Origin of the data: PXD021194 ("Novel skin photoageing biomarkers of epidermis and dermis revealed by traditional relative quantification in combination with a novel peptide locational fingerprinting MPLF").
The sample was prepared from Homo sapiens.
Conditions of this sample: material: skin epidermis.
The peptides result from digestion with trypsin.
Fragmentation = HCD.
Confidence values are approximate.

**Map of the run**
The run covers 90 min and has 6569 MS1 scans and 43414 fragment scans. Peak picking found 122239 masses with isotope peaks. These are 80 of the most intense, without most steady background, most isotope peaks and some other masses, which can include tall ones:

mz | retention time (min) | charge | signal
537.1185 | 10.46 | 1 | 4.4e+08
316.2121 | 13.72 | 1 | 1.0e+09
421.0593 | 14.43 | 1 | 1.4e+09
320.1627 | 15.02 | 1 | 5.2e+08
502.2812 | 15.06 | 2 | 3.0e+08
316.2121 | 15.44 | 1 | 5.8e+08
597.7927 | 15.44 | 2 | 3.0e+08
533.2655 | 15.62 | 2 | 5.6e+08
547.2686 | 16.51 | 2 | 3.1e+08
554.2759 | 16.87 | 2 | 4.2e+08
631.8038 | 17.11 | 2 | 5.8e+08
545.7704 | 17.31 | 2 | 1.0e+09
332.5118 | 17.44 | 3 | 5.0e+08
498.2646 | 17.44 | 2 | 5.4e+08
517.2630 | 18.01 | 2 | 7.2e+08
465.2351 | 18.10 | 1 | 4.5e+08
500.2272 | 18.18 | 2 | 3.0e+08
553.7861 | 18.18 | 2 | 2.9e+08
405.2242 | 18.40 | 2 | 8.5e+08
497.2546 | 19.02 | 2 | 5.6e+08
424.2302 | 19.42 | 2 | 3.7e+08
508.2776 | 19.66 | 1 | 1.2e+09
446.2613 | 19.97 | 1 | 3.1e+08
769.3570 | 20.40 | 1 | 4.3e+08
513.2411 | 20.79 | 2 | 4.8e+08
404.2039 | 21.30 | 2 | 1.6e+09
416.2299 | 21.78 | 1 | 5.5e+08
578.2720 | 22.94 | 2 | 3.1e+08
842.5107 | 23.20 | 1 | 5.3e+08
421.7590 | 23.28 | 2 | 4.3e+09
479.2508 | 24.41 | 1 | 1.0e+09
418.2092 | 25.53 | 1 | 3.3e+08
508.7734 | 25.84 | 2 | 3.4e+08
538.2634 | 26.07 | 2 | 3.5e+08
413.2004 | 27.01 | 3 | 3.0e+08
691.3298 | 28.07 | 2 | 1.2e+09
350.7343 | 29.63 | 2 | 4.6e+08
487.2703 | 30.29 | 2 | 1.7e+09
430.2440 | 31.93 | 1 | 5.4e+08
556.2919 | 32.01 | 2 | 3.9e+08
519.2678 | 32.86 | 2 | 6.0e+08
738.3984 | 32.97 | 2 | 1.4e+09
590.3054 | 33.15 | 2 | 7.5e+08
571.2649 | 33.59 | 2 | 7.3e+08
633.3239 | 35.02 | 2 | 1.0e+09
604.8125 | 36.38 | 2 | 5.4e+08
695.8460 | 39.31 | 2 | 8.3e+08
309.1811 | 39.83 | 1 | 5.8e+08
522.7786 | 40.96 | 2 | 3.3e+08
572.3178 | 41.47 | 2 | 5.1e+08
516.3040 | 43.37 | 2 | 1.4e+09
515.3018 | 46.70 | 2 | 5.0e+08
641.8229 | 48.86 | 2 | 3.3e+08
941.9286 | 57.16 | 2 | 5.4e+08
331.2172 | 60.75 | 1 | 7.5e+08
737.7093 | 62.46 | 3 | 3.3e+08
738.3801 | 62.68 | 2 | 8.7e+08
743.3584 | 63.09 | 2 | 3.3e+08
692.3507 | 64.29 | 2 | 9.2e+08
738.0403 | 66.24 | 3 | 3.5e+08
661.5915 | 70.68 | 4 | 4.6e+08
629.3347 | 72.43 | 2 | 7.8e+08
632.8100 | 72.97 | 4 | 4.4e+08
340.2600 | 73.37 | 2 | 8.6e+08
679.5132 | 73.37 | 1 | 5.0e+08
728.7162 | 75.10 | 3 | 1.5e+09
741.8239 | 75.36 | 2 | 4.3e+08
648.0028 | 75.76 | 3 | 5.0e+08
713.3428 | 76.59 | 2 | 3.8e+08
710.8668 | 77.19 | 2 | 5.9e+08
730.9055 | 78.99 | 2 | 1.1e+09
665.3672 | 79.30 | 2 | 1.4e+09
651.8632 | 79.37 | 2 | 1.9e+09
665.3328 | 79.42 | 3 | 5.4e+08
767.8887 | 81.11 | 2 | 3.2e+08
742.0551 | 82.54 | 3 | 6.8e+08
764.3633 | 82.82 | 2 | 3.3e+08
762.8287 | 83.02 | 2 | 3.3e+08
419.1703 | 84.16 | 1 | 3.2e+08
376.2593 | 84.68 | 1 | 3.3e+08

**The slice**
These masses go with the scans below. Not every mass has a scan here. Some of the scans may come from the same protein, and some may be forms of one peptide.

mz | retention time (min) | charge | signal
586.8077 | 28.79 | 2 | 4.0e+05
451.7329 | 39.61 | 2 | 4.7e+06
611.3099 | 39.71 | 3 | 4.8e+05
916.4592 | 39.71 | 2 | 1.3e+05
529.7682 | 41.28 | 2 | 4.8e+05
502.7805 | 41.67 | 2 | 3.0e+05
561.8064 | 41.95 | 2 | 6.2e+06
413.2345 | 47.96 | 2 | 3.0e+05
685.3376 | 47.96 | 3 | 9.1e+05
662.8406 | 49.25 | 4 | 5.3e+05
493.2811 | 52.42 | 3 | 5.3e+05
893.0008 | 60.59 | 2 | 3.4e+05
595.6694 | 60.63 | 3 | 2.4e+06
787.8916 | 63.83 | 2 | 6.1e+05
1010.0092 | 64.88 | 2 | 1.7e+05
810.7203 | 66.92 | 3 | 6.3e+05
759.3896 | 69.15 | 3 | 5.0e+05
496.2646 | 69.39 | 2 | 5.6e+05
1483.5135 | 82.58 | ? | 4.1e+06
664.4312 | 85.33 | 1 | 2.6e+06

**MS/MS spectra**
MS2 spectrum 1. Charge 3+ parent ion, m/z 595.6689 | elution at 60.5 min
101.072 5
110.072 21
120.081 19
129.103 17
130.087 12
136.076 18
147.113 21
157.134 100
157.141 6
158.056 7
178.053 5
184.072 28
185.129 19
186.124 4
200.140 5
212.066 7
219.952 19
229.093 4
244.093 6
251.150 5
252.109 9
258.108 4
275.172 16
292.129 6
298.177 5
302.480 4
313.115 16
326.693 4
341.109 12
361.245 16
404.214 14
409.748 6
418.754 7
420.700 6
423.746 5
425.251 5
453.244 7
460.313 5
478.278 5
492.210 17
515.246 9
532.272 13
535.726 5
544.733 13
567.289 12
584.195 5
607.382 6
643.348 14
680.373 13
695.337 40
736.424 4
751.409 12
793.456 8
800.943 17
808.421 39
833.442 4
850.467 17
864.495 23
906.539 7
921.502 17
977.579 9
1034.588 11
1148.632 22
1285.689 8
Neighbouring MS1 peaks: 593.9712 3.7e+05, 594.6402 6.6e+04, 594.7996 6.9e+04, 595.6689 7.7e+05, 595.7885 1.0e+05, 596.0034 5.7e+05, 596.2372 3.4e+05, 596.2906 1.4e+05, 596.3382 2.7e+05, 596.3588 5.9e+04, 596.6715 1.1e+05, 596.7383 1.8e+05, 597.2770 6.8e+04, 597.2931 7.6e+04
Best match: AITTLHNLLLYQEGAK (confident, 99%)
Annotation: 101.07 (Q immonium), 110.07 (H immonium), 129.10 (y1-H2O), 130.09 (y1-NH3), 136.08 (Y immonium), 147.11 (y1), 157.13 (a2), 185.13 (b2), 200.14 (y2-H2O), 251.15 (internal LH), 252.11 (internal HN), 258.11 (internal QE), 275.17 (y3), 292.13 (internal YQ), 404.21 (y4), 423.75 (b8-H2O²⁺), 453.24 (internal TTLH), 478.28 (internal LHNL), 515.25 (y5-NH3), 532.27 (y5), 643.35 (y11²⁺), 695.34 (y6), 751.41 (b7), 800.94 (y14²⁺), 808.42 (y7), 864.50 (b8), 921.50 (y8), 977.58 (b9), 1034.59 (y9), 1148.63 (y10), 1285.69 (y11)

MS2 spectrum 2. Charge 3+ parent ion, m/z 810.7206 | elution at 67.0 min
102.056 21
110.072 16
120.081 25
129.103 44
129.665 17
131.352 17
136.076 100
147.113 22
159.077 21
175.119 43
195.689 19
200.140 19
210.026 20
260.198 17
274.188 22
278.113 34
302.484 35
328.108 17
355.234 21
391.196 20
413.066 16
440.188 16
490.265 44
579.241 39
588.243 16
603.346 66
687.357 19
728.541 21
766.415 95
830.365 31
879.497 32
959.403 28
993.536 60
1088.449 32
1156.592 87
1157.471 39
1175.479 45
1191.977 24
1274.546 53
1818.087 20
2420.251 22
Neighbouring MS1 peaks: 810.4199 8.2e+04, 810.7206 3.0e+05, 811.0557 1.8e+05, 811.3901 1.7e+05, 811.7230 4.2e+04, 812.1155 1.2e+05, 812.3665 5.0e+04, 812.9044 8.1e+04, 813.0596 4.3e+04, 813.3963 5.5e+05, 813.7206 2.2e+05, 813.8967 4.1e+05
Best match: SAEREEQEESVYNLYISEVR (confident, 99%)
Annotation: 102.06 (E immonium), 136.08 (Y immonium), 159.08 (b2), 175.12 (y1), 274.19 (y2), 278.11 (internal YN), 391.20 (internal YNL), 490.27 (y4), 579.24 (b10-H2O²⁺), 588.24 (b10²⁺), 603.35 (y5), 766.42 (y6), 830.37 (b7), 879.50 (y7), 959.40 (b8), 993.54 (y8), 1088.45 (b9), 1156.59 (y9), 1157.47 (b10-H2O), 1175.48 (b10), 1274.55 (b11)

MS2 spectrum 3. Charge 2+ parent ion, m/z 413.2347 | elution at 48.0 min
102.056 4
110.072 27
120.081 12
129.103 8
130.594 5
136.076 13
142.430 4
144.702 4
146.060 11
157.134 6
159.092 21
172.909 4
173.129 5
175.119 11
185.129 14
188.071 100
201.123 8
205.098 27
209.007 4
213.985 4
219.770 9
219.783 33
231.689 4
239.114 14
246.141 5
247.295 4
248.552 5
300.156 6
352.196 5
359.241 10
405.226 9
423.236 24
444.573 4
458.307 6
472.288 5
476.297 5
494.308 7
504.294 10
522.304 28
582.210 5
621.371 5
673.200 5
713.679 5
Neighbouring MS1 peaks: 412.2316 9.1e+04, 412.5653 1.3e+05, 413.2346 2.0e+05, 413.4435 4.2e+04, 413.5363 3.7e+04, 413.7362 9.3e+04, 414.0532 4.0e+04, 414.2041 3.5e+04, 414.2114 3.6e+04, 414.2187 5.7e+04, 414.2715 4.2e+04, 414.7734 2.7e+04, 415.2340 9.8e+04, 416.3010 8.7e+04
Best match: HTIAVVW (confident, 98%)
Annotation: 110.07 (H immonium), 159.09 (W immonium), 205.10 (y1), 239.11 (b2), 352.20 (b3), 405.23 (b4-H2O), 423.24 (b4), 494.31 (a5), 504.29 (b5-H2O), 522.30 (b5), 621.37 (b6)

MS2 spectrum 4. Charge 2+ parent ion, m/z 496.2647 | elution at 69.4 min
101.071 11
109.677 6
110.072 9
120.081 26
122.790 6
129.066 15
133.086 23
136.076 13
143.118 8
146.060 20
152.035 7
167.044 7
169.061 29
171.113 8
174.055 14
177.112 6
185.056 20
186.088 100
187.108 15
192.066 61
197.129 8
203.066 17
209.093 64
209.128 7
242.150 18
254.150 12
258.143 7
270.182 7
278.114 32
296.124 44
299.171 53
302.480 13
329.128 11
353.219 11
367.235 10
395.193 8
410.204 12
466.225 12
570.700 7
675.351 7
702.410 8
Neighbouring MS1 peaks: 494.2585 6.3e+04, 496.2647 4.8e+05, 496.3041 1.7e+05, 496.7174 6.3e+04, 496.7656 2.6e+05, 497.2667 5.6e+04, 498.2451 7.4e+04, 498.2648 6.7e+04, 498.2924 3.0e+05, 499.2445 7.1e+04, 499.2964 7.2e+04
Best match: unknown

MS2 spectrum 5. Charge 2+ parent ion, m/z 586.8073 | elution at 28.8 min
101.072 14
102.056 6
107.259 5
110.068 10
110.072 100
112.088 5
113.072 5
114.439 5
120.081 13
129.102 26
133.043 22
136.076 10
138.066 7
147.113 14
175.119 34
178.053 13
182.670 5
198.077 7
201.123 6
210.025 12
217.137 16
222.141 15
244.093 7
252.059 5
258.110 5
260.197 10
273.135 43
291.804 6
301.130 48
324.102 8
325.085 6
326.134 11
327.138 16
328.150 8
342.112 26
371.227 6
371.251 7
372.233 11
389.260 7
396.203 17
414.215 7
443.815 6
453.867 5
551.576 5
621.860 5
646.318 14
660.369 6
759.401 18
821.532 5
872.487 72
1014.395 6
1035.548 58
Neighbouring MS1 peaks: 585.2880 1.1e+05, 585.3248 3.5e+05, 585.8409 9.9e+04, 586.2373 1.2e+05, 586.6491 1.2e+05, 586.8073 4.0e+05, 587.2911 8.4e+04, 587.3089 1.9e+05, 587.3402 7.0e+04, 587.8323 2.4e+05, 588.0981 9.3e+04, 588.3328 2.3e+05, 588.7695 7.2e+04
Best match: HYLINEIDR (confident, 99%)
Annotation: 102.06 (E immonium), 110.07 (H immonium), 112.09 (R-NH3 immonium), 136.08 (Y immonium), 175.12 (y1), 244.09 (internal NE), 273.14 (a2), 301.13 (b2), 396.20 (b3-H2O), 414.22 (b3), 646.32 (y5), 759.40 (y6), 872.49 (y7), 1035.55 (y8)

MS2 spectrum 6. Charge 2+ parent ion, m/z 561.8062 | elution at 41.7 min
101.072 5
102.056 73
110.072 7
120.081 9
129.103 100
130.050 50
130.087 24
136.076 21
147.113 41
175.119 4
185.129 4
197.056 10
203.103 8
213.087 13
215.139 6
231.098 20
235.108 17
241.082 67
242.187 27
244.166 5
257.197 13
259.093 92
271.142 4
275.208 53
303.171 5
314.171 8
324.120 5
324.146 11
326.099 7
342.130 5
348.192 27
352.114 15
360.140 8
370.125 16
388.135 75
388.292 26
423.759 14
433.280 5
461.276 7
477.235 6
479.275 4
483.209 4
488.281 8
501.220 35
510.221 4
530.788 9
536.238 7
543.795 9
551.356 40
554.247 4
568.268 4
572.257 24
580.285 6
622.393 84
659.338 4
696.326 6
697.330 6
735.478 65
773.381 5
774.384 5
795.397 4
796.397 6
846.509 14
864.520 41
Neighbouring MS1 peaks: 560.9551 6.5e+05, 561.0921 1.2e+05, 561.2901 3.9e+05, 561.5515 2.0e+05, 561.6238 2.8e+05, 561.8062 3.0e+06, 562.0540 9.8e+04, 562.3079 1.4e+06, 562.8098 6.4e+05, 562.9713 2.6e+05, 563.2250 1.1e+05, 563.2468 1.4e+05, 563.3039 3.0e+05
Best match: EEEIAKLYK (confident, 99%)
Annotation: 102.06 (a1), 129.10 (y1-H2O), 130.09 (y1-NH3), 136.08 (Y immonium), 147.11 (y1), 185.13 (internal IA), 231.10 (a2), 241.08 (b2-H2O), 242.19 (internal KL), 259.09 (b2), 314.17 (internal EIA), 360.14 (a3), 370.13 (b3-H2O), 388.14 (b3), 423.76 (y7-H2O²⁺), 483.21 (b4-H2O), 488.28 (y8-H2O²⁺), 501.22 (b4), 551.36 (y4), 554.25 (b5-H2O), 572.26 (b5), 622.39 (y5), 735.48 (y6), 846.51 (y7-H2O), 864.52 (y7)

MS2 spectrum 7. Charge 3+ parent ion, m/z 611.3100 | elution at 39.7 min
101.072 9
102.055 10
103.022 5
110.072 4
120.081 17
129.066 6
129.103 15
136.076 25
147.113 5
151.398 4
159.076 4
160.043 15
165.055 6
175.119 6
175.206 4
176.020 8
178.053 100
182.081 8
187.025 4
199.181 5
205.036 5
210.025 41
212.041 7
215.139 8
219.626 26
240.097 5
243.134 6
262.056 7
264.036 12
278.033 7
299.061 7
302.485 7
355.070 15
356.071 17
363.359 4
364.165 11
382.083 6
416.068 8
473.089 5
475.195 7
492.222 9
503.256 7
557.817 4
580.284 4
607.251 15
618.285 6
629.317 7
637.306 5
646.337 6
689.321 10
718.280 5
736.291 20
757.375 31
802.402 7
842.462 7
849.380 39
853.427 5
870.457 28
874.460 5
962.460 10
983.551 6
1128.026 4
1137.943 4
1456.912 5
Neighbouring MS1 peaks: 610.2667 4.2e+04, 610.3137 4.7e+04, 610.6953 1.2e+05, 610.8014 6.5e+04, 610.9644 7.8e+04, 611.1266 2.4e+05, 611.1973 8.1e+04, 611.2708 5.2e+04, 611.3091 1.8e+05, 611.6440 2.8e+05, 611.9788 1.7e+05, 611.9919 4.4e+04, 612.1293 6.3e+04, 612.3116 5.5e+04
Best match: KLEEEQIILEDQNCK (confident, 99%)
Annotation: 101.07 (Q immonium), 102.06 (E immonium), 129.10 (y1-H2O), 147.11 (y1), 364.17 (y3), 475.20 (y4-NH3), 492.22 (y4), 607.25 (y5), 629.32 (b5), 718.28 (y6-H2O), 736.29 (y6), 757.38 (b6), 842.46 (a7), 849.38 (y7), 853.43 (b7-NH3), 870.46 (b7), 962.46 (y8), 983.55 (b8)

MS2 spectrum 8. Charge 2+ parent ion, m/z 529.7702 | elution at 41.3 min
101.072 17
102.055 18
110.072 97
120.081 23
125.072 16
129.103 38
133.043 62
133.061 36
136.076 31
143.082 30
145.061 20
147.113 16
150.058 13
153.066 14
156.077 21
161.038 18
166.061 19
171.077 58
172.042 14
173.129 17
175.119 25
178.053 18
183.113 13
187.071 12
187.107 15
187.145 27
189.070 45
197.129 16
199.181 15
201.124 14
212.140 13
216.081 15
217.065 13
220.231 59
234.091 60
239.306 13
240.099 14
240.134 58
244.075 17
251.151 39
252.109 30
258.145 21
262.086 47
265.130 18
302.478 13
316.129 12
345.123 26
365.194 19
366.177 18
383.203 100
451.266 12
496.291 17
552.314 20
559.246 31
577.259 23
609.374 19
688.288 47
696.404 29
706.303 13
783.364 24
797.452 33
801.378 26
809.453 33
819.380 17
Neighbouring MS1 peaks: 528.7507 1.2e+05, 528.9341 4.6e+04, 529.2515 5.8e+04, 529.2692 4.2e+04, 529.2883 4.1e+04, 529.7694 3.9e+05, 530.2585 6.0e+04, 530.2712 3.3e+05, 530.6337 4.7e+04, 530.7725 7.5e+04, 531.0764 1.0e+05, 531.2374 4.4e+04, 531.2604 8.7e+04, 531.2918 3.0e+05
Best match: C[+57.0215]TTSILHNL (confident, 99%)
Annotation: 110.07 (H immonium), 133.04 (a1), 234.09 (a2), 240.13 (y4-NH3²⁺), 244.08 (b2-H2O), 262.09 (b2), 345.12 (b3-H2O), 365.19 (y3-H2O), 366.18 (y3-NH3), 383.20 (y3), 451.27 (internal SILH), 496.29 (y4), 609.37 (y5), 696.40 (y6), 797.45 (y7)

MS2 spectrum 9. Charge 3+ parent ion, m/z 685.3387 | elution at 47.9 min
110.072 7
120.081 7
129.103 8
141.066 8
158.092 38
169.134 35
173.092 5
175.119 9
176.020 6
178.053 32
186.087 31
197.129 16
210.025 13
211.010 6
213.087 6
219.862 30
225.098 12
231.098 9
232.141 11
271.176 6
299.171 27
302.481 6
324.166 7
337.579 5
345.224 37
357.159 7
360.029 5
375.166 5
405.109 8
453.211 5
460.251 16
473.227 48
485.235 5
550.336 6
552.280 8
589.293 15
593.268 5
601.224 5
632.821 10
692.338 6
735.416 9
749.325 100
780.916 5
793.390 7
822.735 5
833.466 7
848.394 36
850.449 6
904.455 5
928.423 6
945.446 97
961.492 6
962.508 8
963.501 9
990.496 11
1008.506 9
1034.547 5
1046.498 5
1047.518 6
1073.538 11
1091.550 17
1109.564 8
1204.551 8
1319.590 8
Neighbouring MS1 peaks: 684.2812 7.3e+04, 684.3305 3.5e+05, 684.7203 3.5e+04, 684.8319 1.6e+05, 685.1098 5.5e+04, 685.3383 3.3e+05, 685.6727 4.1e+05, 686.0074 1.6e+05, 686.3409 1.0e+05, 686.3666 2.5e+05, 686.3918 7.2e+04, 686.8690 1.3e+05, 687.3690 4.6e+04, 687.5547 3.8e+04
Best match: NALVSHLDGTTPVC[+57.0215]EDIGR (confident, 99%)
Annotation: 110.07 (H immonium), 158.09 (a2), 169.13 (internal PV-CO), 175.12 (y1), 186.09 (b2), 197.13 (internal PV), 225.10 (internal SH), 232.14 (y2), 271.18 (a3), 299.17 (b3), 324.17 (internal VSH), 345.22 (y3), 357.16 (internal PVC[+57.0215]), 375.17 (y6²⁺), 405.11 (internal C[+57.0215]ED), 453.21 (internal SHLD), 460.25 (y4), 473.23 (y8²⁺), 589.29 (y5), 601.22 (internal PVC[+57.0215]ED), 735.42 (b7), 749.33 (y6), 848.39 (y7), 850.45 (b8), 928.42 (y8-NH3), 945.45 (y8), 990.50 (b10-H2O), 1008.51 (b10), 1046.50 (y9), 1091.55 (b11-H2O), 1109.56 (b11), 1319.59 (y12)

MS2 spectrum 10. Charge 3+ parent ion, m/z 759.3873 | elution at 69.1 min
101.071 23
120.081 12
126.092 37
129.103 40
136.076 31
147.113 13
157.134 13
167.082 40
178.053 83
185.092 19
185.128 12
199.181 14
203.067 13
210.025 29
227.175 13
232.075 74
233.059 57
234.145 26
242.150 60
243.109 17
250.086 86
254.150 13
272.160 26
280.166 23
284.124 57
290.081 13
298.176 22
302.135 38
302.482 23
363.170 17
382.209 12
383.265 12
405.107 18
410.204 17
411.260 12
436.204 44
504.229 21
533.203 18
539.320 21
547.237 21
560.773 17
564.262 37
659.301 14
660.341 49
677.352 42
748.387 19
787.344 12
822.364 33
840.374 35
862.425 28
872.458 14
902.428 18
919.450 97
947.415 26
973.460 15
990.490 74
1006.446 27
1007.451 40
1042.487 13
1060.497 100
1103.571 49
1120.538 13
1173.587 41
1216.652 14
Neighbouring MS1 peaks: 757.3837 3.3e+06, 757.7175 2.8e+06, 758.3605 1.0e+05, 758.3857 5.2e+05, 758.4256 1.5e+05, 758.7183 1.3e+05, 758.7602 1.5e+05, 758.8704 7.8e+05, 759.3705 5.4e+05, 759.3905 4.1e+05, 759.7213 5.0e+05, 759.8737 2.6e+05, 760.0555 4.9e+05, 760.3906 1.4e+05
Best match: DSVIC[+57.0215]EDKLILAGNALQSDSK (confident, 99%)
Annotation: 101.07 (Q immonium), 129.10 (y1-H2O), 147.11 (y1), 203.07 (b2), 234.15 (y2), 242.15 (internal LAG), 243.11 (internal AGN), 284.12 (b3-H2O), 302.14 (b3), 405.11 (internal C[+57.0215]ED), 436.20 (y4), 533.20 (internal C[+57.0215]EDK), 547.24 (y5-NH3), 564.26 (y5), 677.35 (y6), 748.39 (y7), 862.43 (y8), 902.43 (y9-NH3), 919.45 (y9), 947.42 (b8), 973.46 (y10-NH3), 990.49 (y10), 1042.49 (b9-H2O), 1060.50 (b9), 1103.57 (y11), 1173.59 (b10), 1216.65 (y12)

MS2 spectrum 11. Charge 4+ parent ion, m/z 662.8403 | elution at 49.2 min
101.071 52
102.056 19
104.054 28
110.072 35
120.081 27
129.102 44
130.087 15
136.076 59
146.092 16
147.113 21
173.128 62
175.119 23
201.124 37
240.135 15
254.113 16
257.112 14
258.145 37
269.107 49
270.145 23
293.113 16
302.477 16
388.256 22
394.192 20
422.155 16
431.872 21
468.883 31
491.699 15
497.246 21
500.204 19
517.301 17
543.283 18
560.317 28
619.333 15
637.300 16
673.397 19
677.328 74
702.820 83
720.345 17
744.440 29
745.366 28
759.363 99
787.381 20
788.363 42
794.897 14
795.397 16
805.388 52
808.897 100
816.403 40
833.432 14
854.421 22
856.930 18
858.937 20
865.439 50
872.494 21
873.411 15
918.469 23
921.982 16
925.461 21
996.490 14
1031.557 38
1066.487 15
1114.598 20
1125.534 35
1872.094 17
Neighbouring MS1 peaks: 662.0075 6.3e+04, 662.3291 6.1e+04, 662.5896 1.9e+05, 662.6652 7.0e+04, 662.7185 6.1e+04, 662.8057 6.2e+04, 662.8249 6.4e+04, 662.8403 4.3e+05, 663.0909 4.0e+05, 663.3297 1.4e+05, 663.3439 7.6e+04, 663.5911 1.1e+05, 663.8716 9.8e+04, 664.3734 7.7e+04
Best match: MDQQIKEHEHQLVLLQC[+57.0215]EIQK selected as M+1 (confident, 99%)
Annotation: 101.07 (Q immonium), 102.06 (E immonium), 104.05 (M immonium), 110.07 (H immonium), 129.10 (y1-H2O), 130.09 (y1-NH3), 147.11 (y1), 258.15 (y2-NH3), 388.26 (y3), 394.19 (y6-H2O²⁺), 468.88 (b11³⁺), 517.30 (y4), 677.33 (y5), 702.82 (b11²⁺), 759.36 (b12²⁺), 787.38 (y6-H2O), 788.36 (y6-NH3), 805.39 (y6), 808.90 (b13²⁺), 856.93 (b14-NH3²⁺), 865.44 (b14²⁺), 873.41 (b7), 918.47 (y7), 921.98 (b15²⁺), 1031.56 (y8)

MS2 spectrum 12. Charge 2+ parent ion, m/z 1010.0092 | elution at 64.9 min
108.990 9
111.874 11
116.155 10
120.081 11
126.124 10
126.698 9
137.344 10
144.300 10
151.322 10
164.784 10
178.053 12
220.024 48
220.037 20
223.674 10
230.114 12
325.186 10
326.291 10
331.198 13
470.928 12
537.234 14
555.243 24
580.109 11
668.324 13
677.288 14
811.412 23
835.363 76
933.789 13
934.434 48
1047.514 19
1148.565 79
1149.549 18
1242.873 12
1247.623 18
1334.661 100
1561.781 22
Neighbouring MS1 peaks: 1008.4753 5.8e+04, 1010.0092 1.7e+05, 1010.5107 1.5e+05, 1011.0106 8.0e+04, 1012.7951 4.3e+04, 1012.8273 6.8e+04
Best match: AGTLDNISVTLVGTC[+57.0215]GESPK (confident, 99%)
Annotation: 230.11 (b3), 325.19 (b4-H2O), 331.20 (y3), 555.24 (b6-NH3), 668.32 (b7-NH3), 677.29 (y6), 835.36 (y8), 934.43 (y9), 1047.51 (y10), 1148.57 (y11), 1247.62 (y12), 1334.66 (y13), 1561.78 (y15)

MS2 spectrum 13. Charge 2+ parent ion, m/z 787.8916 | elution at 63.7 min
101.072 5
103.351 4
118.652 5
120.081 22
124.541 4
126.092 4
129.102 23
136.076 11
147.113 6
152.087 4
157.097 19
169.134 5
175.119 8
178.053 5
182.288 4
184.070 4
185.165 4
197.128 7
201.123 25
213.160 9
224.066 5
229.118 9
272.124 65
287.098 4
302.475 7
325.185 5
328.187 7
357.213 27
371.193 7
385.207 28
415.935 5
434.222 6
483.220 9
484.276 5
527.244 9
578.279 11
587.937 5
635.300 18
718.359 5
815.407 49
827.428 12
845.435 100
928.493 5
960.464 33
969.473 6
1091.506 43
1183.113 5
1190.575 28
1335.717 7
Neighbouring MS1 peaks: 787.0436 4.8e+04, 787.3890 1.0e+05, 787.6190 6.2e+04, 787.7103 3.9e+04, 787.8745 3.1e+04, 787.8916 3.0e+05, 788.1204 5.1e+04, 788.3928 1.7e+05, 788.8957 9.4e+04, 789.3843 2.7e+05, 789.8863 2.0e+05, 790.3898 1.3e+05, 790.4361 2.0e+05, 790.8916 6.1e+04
Best match: GVDIVMDPLGGSDTAK (confident, 99%)
Annotation: 129.10 (a2), 147.11 (y1), 157.10 (b2), 185.17 (internal IV-CO), 201.12 (y2-NH3), 213.16 (internal IV), 229.12 (internal DI), 272.12 (b3), 325.19 (internal PLGG), 328.19 (internal VDI), 357.21 (a4), 385.21 (b4), 434.22 (y4), 484.28 (b5), 527.24 (internal PLGGSD), 578.28 (y6), 635.30 (y7), 827.43 (y9-H2O), 845.44 (y9), 960.46 (y10), 1091.51 (y11), 1190.58 (y12)

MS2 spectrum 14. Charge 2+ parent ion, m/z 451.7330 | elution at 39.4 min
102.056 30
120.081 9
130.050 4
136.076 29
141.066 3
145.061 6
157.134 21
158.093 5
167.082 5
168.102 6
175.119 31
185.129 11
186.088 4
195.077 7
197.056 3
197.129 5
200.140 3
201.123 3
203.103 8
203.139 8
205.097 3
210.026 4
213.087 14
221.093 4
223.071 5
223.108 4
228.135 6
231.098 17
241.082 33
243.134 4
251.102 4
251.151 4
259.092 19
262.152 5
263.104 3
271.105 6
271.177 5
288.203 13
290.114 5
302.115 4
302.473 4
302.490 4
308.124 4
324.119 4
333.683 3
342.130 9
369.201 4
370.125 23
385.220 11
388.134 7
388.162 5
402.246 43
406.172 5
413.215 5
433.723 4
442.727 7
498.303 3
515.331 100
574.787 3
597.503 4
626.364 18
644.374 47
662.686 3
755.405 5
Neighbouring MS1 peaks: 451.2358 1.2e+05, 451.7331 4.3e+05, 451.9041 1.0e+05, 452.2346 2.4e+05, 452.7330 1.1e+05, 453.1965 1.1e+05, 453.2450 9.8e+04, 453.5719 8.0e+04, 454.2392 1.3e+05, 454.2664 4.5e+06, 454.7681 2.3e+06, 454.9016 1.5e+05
Best match: EEEVQLR (leaning, 80%)
Annotation: 102.06 (a1), 158.09 (y1-NH3), 175.12 (y1), 200.14 (internal VQ-CO), 228.14 (internal VQ), 231.10 (a2), 241.08 (b2-H2O), 259.09 (b2), 271.18 (y2-NH3), 288.20 (y2), 370.13 (b3-H2O), 388.13 (b3), 442.73 (parent-H2O²⁺), 498.30 (y4-NH3), 515.33 (y4), 626.36 (y5-H2O), 644.37 (y5), 755.41 (y6-H2O)

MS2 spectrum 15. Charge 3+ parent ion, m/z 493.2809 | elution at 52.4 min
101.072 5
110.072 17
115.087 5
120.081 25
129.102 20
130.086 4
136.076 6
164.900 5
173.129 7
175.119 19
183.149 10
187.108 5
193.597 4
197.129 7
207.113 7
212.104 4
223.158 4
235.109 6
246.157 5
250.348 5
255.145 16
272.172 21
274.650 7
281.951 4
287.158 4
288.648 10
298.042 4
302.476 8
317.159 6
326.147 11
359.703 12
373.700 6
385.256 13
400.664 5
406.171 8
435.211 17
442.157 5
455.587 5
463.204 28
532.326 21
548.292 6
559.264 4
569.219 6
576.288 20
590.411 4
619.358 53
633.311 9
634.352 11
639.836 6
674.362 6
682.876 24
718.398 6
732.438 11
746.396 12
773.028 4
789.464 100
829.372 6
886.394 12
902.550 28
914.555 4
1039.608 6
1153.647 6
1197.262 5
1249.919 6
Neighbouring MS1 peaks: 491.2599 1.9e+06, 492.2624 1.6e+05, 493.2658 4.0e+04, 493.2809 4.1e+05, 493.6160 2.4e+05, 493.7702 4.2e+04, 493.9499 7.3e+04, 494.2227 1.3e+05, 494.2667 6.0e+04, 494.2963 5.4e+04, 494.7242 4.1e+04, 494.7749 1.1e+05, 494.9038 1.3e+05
Best match: LPNNHIGISFIPR (confident, 99%)
Annotation: 110.07 (H immonium), 120.08 (F immonium), 175.12 (y1), 183.15 (a2), 207.11 (internal SF-CO), 212.10 (internal PN), 235.11 (internal SF), 255.15 (y2-NH3), 272.17 (y2), 288.65 (b5²⁺), 326.15 (internal PNN), 373.70 (b7²⁺), 385.26 (y3), 455.59 (y12³⁺), 463.20 (internal PNNH), 532.33 (y4), 548.29 (a5), 559.26 (b5-NH3), 576.29 (b5), 619.36 (y5), 633.31 (internal PNNHIG), 634.35 (y11²⁺), 674.36 (y12-NH3²⁺), 682.88 (y12²⁺), 718.40 (a7), 732.44 (y6), 746.40 (b7), 789.46 (y7), 902.55 (y8), 1039.61 (y9), 1153.65 (y10)

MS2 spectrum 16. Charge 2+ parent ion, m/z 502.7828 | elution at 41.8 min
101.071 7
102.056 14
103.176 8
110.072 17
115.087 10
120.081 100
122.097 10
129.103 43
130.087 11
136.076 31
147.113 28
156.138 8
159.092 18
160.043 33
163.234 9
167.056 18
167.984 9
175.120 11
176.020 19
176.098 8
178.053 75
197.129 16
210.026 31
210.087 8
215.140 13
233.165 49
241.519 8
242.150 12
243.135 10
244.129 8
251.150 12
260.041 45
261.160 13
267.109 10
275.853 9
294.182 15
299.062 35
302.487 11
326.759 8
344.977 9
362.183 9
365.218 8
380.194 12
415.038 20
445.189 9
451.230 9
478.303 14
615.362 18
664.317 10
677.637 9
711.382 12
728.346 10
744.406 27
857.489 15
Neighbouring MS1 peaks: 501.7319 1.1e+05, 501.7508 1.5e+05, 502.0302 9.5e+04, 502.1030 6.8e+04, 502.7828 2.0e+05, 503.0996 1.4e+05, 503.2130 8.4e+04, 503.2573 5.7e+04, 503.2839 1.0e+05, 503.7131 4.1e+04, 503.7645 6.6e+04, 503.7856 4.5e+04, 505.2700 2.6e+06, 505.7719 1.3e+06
Best match: FLEHLAFK (confident, 99%)
Annotation: 102.06 (E immonium), 110.07 (H immonium), 120.08 (F immonium), 129.10 (y1-H2O), 130.09 (y1-NH3), 147.11 (y1), 233.17 (a2), 261.16 (b2), 294.18 (y2), 362.18 (internal LEH-H2O), 365.22 (y3), 380.19 (internal LEH), 451.23 (internal EHLA), 478.30 (y4), 615.36 (y5), 711.38 (b6), 744.41 (y6), 857.49 (y7)

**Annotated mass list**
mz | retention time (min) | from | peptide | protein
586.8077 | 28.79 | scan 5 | HYLINEIDR | DST (or a close relative)
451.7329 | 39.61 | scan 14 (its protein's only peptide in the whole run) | EEEVQLR (uncertain) | AP5M1, if the peptide is right (rests on one peptide)
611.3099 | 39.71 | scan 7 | KLEEEQIILEDQNCK | MYH9
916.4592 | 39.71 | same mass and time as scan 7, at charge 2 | KLEEEQIILEDQNCK | MYH9
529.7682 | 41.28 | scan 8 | C[+57.0215]TTSILHNL | JUP
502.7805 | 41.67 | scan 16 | FLEHLAFK | UQCRC1
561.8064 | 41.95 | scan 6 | EEEIAKLYK | KIF5B
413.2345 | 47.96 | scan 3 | HTIAVVW | FLNB
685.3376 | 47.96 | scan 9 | NALVSHLDGTTPVC[+57.0215]EDIGR | UQCRC1
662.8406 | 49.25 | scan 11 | MDQQIKEHEHQLVLLQC[+57.0215]EIQK selected as M+1 | DST
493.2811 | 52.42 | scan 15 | LPNNHIGISFIPR | FLNB
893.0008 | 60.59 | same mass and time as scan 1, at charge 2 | AITTLHNLLLYQEGAK | JUP
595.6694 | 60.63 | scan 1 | AITTLHNLLLYQEGAK | JUP
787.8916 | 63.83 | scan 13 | GVDIVMDPLGGSDTAK | VAT1
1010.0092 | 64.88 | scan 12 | AGTLDNISVTLVGTC[+57.0215]GESPK | ALOXE3
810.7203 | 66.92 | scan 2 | SAEREEQEESVYNLYISEVR | DST (or a close relative)
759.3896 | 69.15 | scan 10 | DSVIC[+57.0215]EDKLILAGNALQSDSK | DST (or a close relative)
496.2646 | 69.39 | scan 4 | not assigned | -
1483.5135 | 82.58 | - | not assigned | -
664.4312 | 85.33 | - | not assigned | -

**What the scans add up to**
- Scans 1 and 8: 2 peptides of Junction plakoglobin (JUP, P14923). These scans cover residues 204-212 and 246-261 of its 745 residues.
- Scans 2, 5, 10 and 11: 4 peptides of Isoform 3 of Dystonin (DST, Q03001-3). These scans cover residues 70-90, 654-662, 728-747 and 1849-1869 of its 2649 residues. 3 of the peptides could also come from a close relative.
- Scans 3 and 15: 2 peptides of Filamin-B (FLNB, O75369). These scans cover residues 716-722 and 1957-1969 of its 2602 residues.
- Scans 9 and 16: 2 peptides of Cytochrome b-c1 complex subunit 1, mitochondrial (UQCRC1, P31930). These scans cover residues 92-99 and 397-415 of its 480 residues.